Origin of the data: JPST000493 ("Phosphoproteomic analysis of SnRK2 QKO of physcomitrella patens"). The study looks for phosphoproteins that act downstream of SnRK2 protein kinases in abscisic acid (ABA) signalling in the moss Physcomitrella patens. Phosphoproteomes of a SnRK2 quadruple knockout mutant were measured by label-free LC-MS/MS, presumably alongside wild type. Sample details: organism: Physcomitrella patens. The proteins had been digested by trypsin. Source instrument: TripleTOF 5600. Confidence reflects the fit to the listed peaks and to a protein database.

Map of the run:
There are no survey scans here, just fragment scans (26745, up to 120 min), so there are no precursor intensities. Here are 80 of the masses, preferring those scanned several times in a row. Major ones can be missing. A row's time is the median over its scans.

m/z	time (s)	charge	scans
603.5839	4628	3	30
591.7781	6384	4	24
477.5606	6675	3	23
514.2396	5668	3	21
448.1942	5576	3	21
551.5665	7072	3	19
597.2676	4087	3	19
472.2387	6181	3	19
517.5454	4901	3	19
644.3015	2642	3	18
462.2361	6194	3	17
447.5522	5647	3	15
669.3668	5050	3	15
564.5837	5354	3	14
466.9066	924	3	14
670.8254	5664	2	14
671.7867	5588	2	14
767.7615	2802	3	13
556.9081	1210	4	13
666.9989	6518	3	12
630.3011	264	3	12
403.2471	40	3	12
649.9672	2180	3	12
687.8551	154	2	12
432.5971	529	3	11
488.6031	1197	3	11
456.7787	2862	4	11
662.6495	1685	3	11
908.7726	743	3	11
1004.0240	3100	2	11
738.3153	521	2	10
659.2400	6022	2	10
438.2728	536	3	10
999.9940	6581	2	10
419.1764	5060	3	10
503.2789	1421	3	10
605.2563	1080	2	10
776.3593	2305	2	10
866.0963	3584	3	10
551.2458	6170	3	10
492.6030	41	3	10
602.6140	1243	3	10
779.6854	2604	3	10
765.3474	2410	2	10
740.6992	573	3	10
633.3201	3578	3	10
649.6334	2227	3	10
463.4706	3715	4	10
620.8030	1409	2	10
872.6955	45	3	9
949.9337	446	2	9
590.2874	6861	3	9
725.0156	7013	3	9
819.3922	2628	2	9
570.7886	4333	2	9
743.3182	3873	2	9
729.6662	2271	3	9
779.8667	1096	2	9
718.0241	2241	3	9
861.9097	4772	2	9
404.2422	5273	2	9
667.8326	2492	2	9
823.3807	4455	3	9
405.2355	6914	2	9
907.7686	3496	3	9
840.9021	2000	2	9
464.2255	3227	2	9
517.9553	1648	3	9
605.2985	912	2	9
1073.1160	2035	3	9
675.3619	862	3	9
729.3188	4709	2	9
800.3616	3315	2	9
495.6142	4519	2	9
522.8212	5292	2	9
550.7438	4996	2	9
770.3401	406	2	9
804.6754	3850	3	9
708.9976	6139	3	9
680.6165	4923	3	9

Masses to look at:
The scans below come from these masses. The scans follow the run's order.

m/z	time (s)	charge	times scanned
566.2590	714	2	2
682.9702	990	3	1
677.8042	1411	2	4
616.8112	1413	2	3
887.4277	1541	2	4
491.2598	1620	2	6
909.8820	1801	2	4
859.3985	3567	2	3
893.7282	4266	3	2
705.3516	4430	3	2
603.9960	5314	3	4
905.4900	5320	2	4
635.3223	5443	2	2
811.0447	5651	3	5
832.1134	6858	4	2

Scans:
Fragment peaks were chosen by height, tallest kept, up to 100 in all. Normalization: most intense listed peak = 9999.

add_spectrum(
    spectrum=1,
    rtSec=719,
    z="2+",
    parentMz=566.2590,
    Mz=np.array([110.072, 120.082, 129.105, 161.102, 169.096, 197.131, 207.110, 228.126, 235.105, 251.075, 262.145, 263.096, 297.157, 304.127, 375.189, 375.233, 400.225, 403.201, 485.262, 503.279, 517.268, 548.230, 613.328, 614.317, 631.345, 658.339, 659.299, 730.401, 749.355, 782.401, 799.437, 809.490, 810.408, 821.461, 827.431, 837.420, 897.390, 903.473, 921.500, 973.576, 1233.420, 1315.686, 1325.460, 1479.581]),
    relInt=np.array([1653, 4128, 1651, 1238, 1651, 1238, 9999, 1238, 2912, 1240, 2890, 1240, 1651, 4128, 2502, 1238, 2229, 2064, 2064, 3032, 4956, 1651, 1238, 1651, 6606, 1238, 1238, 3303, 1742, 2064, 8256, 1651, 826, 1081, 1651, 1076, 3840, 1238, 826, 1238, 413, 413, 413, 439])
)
Ions assigned:
120.082	imm F
207.110	a2
235.105	b2
262.145	y2
304.127	b3-H3PO4
400.225	y7-H3PO4 2+
403.201	b4-H3PO4
485.262	y4-H2O
503.279	y4
517.268	prec-H3PO4 2+
613.328	y5-H2O
614.317	y5-NH3
631.345	y5
659.299	b6-H3PO4
730.401	y6
799.437	y7-H3PO4
897.390	y7
Sequence: SFS(+79.97)VQQIDK
Estimated probability: 0.99

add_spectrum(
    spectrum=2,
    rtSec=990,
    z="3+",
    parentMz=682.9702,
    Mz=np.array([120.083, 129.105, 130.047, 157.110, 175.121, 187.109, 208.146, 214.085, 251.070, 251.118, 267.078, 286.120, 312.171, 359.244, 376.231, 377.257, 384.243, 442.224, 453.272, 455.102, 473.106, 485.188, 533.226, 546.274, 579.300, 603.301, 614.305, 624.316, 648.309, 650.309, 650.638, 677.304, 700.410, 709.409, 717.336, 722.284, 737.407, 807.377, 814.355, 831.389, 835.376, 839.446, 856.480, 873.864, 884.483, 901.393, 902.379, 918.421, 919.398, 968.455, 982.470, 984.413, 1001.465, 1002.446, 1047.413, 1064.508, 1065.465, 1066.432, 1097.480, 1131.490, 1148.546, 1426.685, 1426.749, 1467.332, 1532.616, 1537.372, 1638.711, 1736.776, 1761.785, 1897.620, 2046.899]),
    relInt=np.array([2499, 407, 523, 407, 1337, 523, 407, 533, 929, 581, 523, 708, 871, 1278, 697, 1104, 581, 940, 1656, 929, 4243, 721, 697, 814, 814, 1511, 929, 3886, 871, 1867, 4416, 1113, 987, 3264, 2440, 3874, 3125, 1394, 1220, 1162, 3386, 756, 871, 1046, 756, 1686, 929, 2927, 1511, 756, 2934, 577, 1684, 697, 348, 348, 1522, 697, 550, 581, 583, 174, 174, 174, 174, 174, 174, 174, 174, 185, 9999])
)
Ions assigned:
120.083	imm F
157.110	y1-H2O
175.121	y1
442.224	y3-NH3
533.226	y9 2+
546.274	y4
603.301	y5
624.316	b6-H3PO4
650.309	prec-H3PO4 3+
677.304	prec-NH3 3+
717.336	y6
722.284	b6
737.407	b7-H3PO4
814.355	y7-NH3
831.389	y7
835.376	b7
884.483	b8-H3PO4
901.393	y8-NH3
918.421	y8
982.470	b8
1065.465	y9
2046.899	prec
Sequence: RLNS(+79.97)GNLFM(+15.99)SNNGSFHR
Estimated probability: 0.99

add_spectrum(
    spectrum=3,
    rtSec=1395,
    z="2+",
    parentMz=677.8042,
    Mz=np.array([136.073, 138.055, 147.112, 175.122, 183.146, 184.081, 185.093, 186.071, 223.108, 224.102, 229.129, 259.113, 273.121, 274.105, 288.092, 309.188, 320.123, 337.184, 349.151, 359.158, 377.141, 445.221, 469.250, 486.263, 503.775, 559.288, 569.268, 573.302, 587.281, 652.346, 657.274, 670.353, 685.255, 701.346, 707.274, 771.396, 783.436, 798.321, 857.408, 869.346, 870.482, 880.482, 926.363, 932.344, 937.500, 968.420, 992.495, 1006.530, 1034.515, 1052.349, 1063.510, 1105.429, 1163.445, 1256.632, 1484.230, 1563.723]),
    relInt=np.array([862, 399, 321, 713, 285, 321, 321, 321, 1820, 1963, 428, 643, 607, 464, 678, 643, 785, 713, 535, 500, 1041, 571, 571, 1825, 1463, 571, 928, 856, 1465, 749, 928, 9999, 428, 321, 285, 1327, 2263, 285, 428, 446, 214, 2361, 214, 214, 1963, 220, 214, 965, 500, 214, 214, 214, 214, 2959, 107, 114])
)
Ions assigned:
136.073	imm Y
223.108	a2
273.121	y2-NH3
320.123	b3-H3PO4
377.141	b4-H3PO4
469.250	y9 2+
486.263	y4
503.775	y10-H3PO4 2+
573.302	y5
587.281	b6-H3PO4
652.346	y6-H2O
670.353	y6
685.255	b6
783.436	y7
869.346	b8
880.482	y8
937.500	y9
1006.530	y10-H3PO4
Sequence: SYS(+79.97)GPLPSPVDR
Estimated probability: 0.85
Alternatives: S(+79.97)YSGPLPSPVDR, probability 0.10

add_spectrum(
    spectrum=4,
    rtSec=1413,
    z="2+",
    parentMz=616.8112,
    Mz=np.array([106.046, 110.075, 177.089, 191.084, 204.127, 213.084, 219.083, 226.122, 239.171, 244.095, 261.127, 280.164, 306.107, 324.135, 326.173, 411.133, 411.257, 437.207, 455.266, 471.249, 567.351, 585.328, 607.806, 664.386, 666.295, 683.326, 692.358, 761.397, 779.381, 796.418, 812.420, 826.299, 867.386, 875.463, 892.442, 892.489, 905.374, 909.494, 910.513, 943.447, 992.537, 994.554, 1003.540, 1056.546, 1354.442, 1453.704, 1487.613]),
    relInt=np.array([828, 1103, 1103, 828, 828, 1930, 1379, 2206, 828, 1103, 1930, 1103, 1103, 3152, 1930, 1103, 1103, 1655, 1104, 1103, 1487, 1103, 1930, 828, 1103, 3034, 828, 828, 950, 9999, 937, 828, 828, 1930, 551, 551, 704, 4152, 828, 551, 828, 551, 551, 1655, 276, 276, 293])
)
Ions assigned:
177.089	y2
261.127	int. LM(+15.99)
306.107	y3-H2O
326.173	int. PDL
437.207	y4
607.806	prec-H2O 2+
683.326	b6
779.381	b7-NH3
796.418	b7
875.463	y8
892.489	b8-NH3
909.494	b8
992.537	b9-CH4SO
1003.540	y9
1056.546	b9
Sequence: DNKPDLILM(+15.99)AS
Estimated probability: 0.98

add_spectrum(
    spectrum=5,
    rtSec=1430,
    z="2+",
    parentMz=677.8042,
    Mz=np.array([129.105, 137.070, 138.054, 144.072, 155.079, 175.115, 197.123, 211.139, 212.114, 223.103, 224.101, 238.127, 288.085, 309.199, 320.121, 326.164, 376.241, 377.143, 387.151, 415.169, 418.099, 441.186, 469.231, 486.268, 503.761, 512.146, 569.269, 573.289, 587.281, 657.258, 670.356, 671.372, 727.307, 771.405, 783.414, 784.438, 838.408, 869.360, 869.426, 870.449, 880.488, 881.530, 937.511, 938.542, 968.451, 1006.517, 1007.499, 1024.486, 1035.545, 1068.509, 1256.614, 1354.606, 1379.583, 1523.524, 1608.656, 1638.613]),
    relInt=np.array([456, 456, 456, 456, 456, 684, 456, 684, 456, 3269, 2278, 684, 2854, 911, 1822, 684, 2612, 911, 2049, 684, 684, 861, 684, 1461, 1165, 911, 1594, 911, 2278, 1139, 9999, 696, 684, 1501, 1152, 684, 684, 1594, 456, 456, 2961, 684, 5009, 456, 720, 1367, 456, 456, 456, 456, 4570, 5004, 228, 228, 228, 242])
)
The same precursor as scan 3. The peaks in common include that scan's b8, y4, y5, y6, y8 and y9.
Ions assigned:
320.121	b3-H3PO4
377.143	b4-H3PO4
418.099	b3
469.231	y4-NH3
486.268	y4
503.761	y10-H3PO4 2+
573.289	y5
587.281	b6-H3PO4
670.356	y6
869.360	b8
880.488	y8
937.511	y9
1006.517	y10-H3PO4
1354.606	prec
Sequence: SYS(+79.97)GPLPSPVDR
Estimated probability: 0.65
Alternatives: S(+79.97)YSGPLPSPVDR, probability 0.30

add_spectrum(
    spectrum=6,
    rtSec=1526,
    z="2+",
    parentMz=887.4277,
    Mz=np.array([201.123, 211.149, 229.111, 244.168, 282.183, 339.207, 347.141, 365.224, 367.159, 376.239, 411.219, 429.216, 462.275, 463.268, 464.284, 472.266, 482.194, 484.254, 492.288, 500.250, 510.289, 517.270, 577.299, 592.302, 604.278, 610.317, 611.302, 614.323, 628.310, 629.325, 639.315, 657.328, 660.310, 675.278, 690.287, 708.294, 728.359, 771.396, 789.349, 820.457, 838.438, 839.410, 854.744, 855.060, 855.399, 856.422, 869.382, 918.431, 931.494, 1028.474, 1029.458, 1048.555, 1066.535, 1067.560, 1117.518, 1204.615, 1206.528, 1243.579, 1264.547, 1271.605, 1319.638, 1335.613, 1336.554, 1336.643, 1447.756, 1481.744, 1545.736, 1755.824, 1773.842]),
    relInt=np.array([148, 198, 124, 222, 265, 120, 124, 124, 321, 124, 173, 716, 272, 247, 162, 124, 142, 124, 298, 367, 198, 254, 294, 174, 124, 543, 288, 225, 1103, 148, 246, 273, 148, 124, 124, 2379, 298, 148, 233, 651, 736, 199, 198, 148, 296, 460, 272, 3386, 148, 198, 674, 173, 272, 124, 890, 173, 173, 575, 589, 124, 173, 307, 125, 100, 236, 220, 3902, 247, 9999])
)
Ions assigned:
201.123	a2
244.168	y2
282.183	int. PLA
429.216	int. PLAM(+15.99)
482.194	y4
492.288	b5-H2O
500.250	int. PLAM(+15.99)A
510.289	b5
610.317	y6-H3PO4
628.310	int. PLAM(+15.99)AQ
639.315	b6-H2O
657.328	b6
675.278	int. PIPEGT(+79.97)
690.287	y6-H2O
708.294	y6
728.359	b7
820.457	y8-H3PO4
838.438	prec-H3PO4 2+
839.410	b8-NH3
856.422	b8
918.431	y8
1028.474	y9-H2O
1029.458	y9-NH3
1048.555	b10-H2O
1117.518	y10
1264.547	y11
1271.605	y12-CH4SO
1335.613	y12
1447.756	y14-H3PO4
1481.744	y14-CH4SO
1545.736	y14
1773.842	prec
Sequence: EVPLAM(+15.99)AQPIPEGT(+79.97)PK
Estimated probability: 0.99

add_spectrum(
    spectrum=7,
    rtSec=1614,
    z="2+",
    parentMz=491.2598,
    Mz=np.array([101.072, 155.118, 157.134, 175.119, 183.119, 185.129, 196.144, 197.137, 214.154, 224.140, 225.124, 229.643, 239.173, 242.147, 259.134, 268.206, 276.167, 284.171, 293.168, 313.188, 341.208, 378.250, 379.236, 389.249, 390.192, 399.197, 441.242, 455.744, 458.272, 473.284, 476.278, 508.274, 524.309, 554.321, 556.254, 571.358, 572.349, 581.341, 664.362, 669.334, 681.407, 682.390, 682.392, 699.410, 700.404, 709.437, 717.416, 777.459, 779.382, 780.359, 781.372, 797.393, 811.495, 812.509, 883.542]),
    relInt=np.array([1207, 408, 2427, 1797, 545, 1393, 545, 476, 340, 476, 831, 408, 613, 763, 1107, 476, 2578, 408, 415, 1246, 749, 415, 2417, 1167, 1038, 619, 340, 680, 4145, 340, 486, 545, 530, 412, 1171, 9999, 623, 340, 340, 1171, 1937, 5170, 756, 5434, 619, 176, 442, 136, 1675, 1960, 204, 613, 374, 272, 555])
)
Ions assigned:
101.072	imm Q
157.134	a2
175.119	y1
185.129	b2
229.643	y4-H3PO4 2+
276.167	y2
313.188	b3
389.249	y3
390.192	y6-H2O 2+
399.197	y6 2+
455.744	y7 2+
458.272	y4-H3PO4
556.254	y4
571.358	y5-H3PO4
669.334	y5
699.410	y6-H3PO4
779.382	y6-H2O
780.359	y6-NH3
797.393	y6
812.509	y7-H3PO4
Sequence: ALQLS(+79.97)LTR
Estimated probability: 0.99

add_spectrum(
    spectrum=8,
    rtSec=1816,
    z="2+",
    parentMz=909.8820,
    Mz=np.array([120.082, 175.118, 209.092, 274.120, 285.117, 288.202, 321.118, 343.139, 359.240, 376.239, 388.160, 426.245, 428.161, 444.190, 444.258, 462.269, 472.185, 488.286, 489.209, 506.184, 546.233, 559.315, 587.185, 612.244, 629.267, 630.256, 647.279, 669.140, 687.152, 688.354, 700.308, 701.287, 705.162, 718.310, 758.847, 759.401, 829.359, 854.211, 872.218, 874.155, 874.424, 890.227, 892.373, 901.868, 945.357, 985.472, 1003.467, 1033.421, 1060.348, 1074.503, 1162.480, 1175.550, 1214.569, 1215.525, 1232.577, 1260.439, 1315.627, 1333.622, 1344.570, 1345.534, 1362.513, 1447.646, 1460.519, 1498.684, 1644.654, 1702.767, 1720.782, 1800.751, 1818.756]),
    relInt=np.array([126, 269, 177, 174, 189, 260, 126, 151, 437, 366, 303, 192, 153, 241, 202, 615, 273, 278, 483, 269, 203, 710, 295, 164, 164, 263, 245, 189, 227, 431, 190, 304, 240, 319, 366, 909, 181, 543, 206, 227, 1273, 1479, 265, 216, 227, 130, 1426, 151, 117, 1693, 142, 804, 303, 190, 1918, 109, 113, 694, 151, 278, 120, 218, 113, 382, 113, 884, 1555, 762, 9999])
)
Ions assigned:
120.082	imm F
175.118	y1
274.120	b3-H3PO4
288.202	y2
359.240	y3
388.160	b4-H3PO4
488.286	y4
489.209	b5-H3PO4
546.233	b6-H3PO4
559.315	y5
587.185	b5
647.279	b7-H3PO4
688.354	y6
718.310	b8-H3PO4
758.847	y15-H3PO4 2+
759.401	y7
874.424	y8
1003.467	y9
1033.421	b11-H3PO4
1060.348	b10
1074.503	y10
1175.550	y11
1214.569	y12-H2O
1232.577	y12
1260.439	b12
1315.627	y13-H2O
1333.622	y13
1447.646	y14
1460.519	b14
1644.654	b16
1818.756	prec
Sequence: GFS(+79.97)NTGTAEDAEAEAIR
Estimated probability: 0.99

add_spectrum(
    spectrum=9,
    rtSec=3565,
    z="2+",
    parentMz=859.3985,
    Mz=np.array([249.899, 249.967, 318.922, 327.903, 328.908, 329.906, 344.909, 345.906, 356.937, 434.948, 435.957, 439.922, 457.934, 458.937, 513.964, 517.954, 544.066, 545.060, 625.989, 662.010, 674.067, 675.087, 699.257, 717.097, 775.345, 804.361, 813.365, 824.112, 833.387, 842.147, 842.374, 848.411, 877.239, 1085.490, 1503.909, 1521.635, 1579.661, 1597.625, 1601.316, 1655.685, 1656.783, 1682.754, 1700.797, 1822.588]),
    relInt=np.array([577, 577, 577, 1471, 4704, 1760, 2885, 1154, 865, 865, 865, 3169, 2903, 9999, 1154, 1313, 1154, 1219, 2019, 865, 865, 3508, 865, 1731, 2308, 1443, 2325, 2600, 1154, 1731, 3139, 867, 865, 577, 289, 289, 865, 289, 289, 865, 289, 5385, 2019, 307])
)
Ions assigned: no assignments
Sequence: no confident match

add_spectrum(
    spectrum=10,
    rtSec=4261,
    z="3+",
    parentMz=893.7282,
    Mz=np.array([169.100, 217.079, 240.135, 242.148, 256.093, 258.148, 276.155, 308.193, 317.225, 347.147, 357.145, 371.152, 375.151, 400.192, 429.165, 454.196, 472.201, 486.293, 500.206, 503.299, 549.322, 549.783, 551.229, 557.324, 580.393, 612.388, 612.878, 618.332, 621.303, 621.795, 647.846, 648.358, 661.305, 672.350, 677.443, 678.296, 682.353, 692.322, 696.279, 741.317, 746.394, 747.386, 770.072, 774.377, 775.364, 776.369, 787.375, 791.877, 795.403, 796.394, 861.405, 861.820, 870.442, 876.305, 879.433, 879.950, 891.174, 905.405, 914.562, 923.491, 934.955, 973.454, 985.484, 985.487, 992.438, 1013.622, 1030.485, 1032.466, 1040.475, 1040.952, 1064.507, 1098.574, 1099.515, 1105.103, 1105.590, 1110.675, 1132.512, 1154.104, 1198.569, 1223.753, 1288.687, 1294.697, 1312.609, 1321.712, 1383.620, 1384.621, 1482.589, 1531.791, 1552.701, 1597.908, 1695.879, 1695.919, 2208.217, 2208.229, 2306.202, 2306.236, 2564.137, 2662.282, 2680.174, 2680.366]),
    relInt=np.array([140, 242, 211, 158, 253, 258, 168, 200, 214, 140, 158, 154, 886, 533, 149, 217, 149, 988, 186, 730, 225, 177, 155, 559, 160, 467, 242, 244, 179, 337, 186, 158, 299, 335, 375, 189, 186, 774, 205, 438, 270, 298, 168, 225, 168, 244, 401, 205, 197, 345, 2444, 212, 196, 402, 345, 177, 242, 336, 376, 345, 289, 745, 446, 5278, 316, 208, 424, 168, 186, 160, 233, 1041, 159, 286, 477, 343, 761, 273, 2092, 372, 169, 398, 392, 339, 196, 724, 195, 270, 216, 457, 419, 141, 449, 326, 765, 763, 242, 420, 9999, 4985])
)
Ions assigned:
317.225	y3
400.192	b4
503.299	y4
618.332	y5
661.305	b7
692.322	b14-H3PO4 2+
741.317	b14 2+
746.394	a8
774.377	b8
776.369	b16-H3PO4 2+
973.454	y8
1030.485	y9
1132.512	b12-H3PO4
1198.569	y11
1312.609	y12
1383.620	b14-H3PO4
Sequence: RGADGGFIMSAS(+79.97)HNPAGPEEDWGIK
Estimated probability: 0.55
Alternatives: RGADGGFIMS(+79.97)ASHNPAGPEEDWGIK, probability 0.35

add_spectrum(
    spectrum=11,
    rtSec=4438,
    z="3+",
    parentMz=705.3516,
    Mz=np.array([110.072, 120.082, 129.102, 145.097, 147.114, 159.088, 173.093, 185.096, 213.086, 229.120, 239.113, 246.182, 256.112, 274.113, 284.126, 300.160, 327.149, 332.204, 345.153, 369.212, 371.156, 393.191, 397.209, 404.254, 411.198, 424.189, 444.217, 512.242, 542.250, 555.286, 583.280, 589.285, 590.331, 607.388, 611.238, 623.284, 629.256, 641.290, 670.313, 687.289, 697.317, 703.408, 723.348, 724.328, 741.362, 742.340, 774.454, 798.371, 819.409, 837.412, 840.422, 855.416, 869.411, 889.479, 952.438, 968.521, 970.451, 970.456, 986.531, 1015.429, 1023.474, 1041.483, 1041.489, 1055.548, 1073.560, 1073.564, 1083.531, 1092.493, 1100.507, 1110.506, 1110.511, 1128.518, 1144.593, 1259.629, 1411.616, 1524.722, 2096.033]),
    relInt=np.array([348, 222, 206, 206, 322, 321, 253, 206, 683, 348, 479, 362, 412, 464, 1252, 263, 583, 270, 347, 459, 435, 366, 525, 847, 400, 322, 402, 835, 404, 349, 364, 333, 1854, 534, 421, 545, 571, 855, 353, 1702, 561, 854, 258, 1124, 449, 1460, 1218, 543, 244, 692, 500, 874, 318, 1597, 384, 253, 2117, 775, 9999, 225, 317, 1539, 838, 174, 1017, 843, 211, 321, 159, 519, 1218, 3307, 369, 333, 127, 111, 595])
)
Ions assigned:
110.072	imm H
129.102	y1-H2O
145.097	a2
147.114	y1
173.093	b2
213.086	int. PD
229.120	int. LD
239.113	int. TH
246.182	y2
284.126	int. PDA
371.156	int. DASP
393.191	b4-H2O
397.209	int. PDAI
404.254	y4
411.198	b4
512.242	b5
590.331	y5
623.284	b6-H2O
641.290	b6
697.317	b14-H2O 2+
703.408	y6
724.328	b7-H2O
742.340	b7
774.454	y7
837.412	b8-H2O
855.416	b8
889.479	y8
952.438	b9-H2O
968.521	y9-H2O
970.451	b9
986.531	y9
1023.474	b10-H2O
1041.483	b10
1055.548	y10-H2O
1073.564	y10
1110.506	b11-H2O
1128.518	b11
1144.593	y11
1259.629	y12
1411.616	b14
1524.722	b15
Sequence: TATHTETLDASPDAIWSAVK
Estimated probability: 0.99

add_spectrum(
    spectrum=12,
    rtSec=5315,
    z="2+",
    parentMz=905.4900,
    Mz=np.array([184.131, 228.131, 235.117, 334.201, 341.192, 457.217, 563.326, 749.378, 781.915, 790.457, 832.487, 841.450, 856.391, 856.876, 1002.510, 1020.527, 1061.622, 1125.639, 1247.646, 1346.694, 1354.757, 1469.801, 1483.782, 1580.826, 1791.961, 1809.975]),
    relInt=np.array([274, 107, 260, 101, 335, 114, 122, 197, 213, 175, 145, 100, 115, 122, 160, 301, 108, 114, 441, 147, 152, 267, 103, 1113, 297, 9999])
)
Ions assigned:
341.192	y3
563.326	b5
749.378	y7
781.915	y15-H2O 2+
790.457	b7
1002.510	y10-H2O
1020.527	y10
1061.622	b10
1247.646	y12
1346.694	y13
1354.757	b13
1469.801	b14
1483.782	y14
1580.826	y15
1809.975	prec
Sequence: TKPHVNIGTIGHVDHGK
Estimated probability: 0.99

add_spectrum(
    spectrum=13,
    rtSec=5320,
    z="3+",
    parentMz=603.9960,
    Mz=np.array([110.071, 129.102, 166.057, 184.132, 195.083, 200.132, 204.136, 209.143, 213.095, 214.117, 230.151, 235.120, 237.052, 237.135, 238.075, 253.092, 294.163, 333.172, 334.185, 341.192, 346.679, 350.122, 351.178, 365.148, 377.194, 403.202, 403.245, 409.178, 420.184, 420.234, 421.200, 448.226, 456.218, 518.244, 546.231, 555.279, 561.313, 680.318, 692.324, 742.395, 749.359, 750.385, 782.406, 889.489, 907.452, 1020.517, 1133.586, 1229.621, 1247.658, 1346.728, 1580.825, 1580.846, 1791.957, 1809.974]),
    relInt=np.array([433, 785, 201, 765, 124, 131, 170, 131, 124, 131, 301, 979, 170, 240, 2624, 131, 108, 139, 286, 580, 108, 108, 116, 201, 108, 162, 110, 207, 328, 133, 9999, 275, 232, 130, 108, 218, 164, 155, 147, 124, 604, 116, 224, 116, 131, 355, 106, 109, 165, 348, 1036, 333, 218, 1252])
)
The same neutral mass as scan 12, at another charge and at about the same time. Shared peaks include scan 12's y3, y10, y12 and y15.
Ions assigned:
110.071	imm H
129.102	y1-H2O
204.136	y2
230.151	b2
341.192	y3
346.679	y6 2+
456.218	y4
555.279	y5
742.395	y14 2+
749.359	y7
782.406	y15-NH3 2+
1020.517	y10
1133.586	y11
1229.621	y12-H2O
1247.658	y12
1346.728	y13
1580.825	y15
1809.974	prec
Sequence: TKPHVNIGTIGHVDHGK
Estimated probability: 0.99

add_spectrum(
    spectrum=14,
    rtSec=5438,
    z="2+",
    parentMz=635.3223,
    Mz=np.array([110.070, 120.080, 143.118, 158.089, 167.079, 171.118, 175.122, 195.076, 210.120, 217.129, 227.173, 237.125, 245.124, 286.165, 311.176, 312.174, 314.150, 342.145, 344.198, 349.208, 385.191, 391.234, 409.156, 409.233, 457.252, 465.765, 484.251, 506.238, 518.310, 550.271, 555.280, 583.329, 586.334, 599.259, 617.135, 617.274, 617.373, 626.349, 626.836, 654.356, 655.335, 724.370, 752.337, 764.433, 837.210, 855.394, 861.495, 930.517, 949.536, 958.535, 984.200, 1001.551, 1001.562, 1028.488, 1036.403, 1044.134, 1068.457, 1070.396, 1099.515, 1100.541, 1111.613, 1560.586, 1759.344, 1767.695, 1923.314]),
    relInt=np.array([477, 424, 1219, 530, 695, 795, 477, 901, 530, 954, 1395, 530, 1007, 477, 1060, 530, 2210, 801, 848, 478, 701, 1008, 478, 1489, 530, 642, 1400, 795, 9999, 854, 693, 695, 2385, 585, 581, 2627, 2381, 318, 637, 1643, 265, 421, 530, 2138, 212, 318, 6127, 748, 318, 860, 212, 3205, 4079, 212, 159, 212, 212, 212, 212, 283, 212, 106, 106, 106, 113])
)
Ions assigned:
120.080	imm F
143.118	a2
158.089	y1-NH3
175.122	y1
311.176	b4-H3PO4
344.198	int. PFV
409.156	b4
465.765	y8-H3PO4 2+
506.238	y8-NH3 2+
518.310	y4
550.271	y9 2+
586.334	prec-H3PO4 2+
617.373	y5
654.356	b7-H3PO4
752.337	b7
764.433	y6
861.495	y7
930.517	y8-H3PO4
1001.562	y9-H3PO4
1028.488	y8
1099.515	y9
Sequence: AVAS(+79.97)PFVPFVR
Estimated probability: 0.99

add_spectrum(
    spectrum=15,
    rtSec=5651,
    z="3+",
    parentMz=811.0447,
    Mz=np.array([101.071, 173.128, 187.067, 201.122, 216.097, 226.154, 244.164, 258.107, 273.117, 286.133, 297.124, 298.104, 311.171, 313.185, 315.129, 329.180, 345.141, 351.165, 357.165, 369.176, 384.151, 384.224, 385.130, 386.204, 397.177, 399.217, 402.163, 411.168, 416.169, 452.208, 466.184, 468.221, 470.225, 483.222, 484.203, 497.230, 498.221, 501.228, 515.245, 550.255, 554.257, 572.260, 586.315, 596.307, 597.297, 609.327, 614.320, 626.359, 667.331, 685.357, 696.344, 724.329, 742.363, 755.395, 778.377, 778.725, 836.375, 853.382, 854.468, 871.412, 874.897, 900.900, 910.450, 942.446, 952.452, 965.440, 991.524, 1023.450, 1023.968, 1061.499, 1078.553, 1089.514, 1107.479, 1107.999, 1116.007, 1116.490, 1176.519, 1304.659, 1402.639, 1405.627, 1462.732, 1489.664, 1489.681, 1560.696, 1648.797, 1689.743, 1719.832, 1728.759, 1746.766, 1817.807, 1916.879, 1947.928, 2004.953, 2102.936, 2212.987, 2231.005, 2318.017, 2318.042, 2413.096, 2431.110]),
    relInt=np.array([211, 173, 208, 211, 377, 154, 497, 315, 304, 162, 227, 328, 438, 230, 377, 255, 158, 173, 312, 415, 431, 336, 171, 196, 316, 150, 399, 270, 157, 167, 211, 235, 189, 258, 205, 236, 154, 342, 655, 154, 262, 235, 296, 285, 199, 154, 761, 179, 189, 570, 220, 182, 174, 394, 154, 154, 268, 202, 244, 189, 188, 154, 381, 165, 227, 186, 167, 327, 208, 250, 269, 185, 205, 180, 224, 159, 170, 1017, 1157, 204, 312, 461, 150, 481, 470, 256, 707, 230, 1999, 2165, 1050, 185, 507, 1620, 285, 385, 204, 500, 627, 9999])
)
Ions assigned:
101.071	imm Q
173.128	a2
201.122	b2
216.097	int. SQ
226.154	y2-H2O
244.164	y2
258.107	int. AGE
273.117	int. SQG
311.171	b3-H2O
313.185	y3-H3PO4
315.129	int. QGE
329.180	b3
345.141	int. GEAS
369.176	b4-NH3
384.224	y4-H3PO4
386.204	b4
402.163	int. SQGE
411.168	y3
468.221	y8-NH3 2+
497.230	b5-H2O
498.221	b5-NH3
515.245	b5
586.315	a6
596.307	b6-H2O
597.297	b6-NH3
614.320	b6
626.359	y6-H3PO4
667.331	b7-H2O
685.357	b7
696.344	y13-H3PO4 2+
724.329	y6
742.363	b8
755.395	y7-H3PO4
778.377	prec-H3PO4 3+
836.375	y15-H2O 2+
853.382	y7
854.468	y8-H3PO4
871.412	b9
900.900	y17-NH3 2+
942.446	b10
952.452	y8
991.524	y9-H3PO4
1023.450	y19 2+
1078.553	y10-H3PO4
1089.514	y9
1107.479	y21-NH3 2+
1116.007	y21 2+
1176.519	y10
1304.659	y12-H3PO4
1402.639	y12
1462.732	y14-H3PO4
1489.664	y13
1560.696	y14
1648.797	y16-H3PO4
1689.743	y15
1719.832	y17-H3PO4
1728.759	y16-H2O
1746.766	y16
1817.807	y17
1916.879	y18
1947.928	y19-H3PO4
2004.953	y20-H3PO4
2102.936	y20
2212.987	y21-H2O
2231.005	y21
2318.042	y22
2431.110	prec
Sequence: ISQGEVAGEASPESHVENKAS(+79.97)PK
Estimated probability: 0.99

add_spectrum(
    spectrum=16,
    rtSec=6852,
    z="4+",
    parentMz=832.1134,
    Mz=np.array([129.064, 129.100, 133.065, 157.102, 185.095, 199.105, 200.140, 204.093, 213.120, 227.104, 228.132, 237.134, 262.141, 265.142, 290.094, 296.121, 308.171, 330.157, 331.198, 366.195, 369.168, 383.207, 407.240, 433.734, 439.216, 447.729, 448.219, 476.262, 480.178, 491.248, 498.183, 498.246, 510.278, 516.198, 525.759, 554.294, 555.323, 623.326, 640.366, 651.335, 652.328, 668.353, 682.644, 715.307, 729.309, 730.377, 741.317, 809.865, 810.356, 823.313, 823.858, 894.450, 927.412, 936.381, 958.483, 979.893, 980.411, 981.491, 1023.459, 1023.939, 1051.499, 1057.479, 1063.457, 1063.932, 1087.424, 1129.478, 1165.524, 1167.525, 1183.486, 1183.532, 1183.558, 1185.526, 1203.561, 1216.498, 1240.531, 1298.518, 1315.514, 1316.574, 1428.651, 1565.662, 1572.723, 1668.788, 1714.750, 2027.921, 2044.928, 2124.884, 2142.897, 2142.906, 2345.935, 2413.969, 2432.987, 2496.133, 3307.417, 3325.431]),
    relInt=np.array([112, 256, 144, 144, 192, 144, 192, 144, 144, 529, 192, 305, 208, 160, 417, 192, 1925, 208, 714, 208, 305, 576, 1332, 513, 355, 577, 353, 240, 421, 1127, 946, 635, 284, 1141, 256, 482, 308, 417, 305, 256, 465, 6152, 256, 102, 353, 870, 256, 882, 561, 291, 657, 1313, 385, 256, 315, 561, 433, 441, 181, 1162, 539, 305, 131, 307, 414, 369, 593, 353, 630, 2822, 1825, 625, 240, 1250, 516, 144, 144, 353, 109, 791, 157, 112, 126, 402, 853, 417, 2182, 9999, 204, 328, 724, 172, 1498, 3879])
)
Ions assigned:
227.104	int. PE
237.134	int. VH
308.171	b3
331.198	y3
383.207	b7 2+
407.240	b4
439.216	b8-NH3 2+
447.729	b8 2+
480.178	y4-H2O
491.248	b9 2+
498.246	int. HVFN
516.198	int. PESSD
525.759	b10-H2O 2+
651.335	b6-NH3
668.353	b6
730.377	y7-H3PO4
741.317	y6
810.356	y7-H2O
894.450	b8
927.412	y8
936.381	y16 2+
958.483	y9-H3PO4
979.893	y17 2+
981.491	b9
1051.499	b10-NH3
1063.457	y19-NH3 2+
1129.478	y20 2+
1165.524	b11-H2O
1167.525	y22-H3PO4 2+
1183.532	b11
1216.498	y22 2+
1240.531	b23-H2O 2+
1572.723	y14-H3PO4
2044.928	y19-H3PO4
2124.884	y19-H2O
2142.897	y19
2413.969	y22-H2O
3325.431	prec
Sequence: AVHVFNPESSDPSSSNQQNEDEVSSRS(+79.97)PSK
Estimated probability: 0.75
Alternatives: AVHVFNPESSDPSSSNQQNEDEVSS(+79.97)RSPSK, probability 0.10; AVHVFNPESSDPSSSNQQNEDEVS(+79.97)SRSPSK, probability 0.10

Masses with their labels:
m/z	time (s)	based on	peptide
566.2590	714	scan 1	SFS(+79.97)VQQIDK
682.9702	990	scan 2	RLNS(+79.97)GNLFM(+15.99)SNNGSFHR
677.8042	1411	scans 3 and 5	SYS(+79.97)GPLPSPVDR (site uncertain)
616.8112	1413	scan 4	DNKPDLILM(+15.99)AS
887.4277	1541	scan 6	EVPLAM(+15.99)AQPIPEGT(+79.97)PK
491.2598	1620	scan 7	ALQLS(+79.97)LTR
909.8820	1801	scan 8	GFS(+79.97)NTGTAEDAEAEAIR
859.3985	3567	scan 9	no label
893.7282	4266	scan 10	RGADGGFIMSAS(+79.97)HNPAGPEEDWGIK (site uncertain)
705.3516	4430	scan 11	TATHTETLDASPDAIWSAVK
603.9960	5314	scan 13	TKPHVNIGTIGHVDHGK
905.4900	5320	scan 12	TKPHVNIGTIGHVDHGK
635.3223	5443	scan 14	AVAS(+79.97)PFVPFVR
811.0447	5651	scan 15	ISQGEVAGEASPESHVENKAS(+79.97)PK
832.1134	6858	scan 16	AVHVFNPESSDPSSSNQQNEDEVSSRS(+79.97)PSK (site uncertain)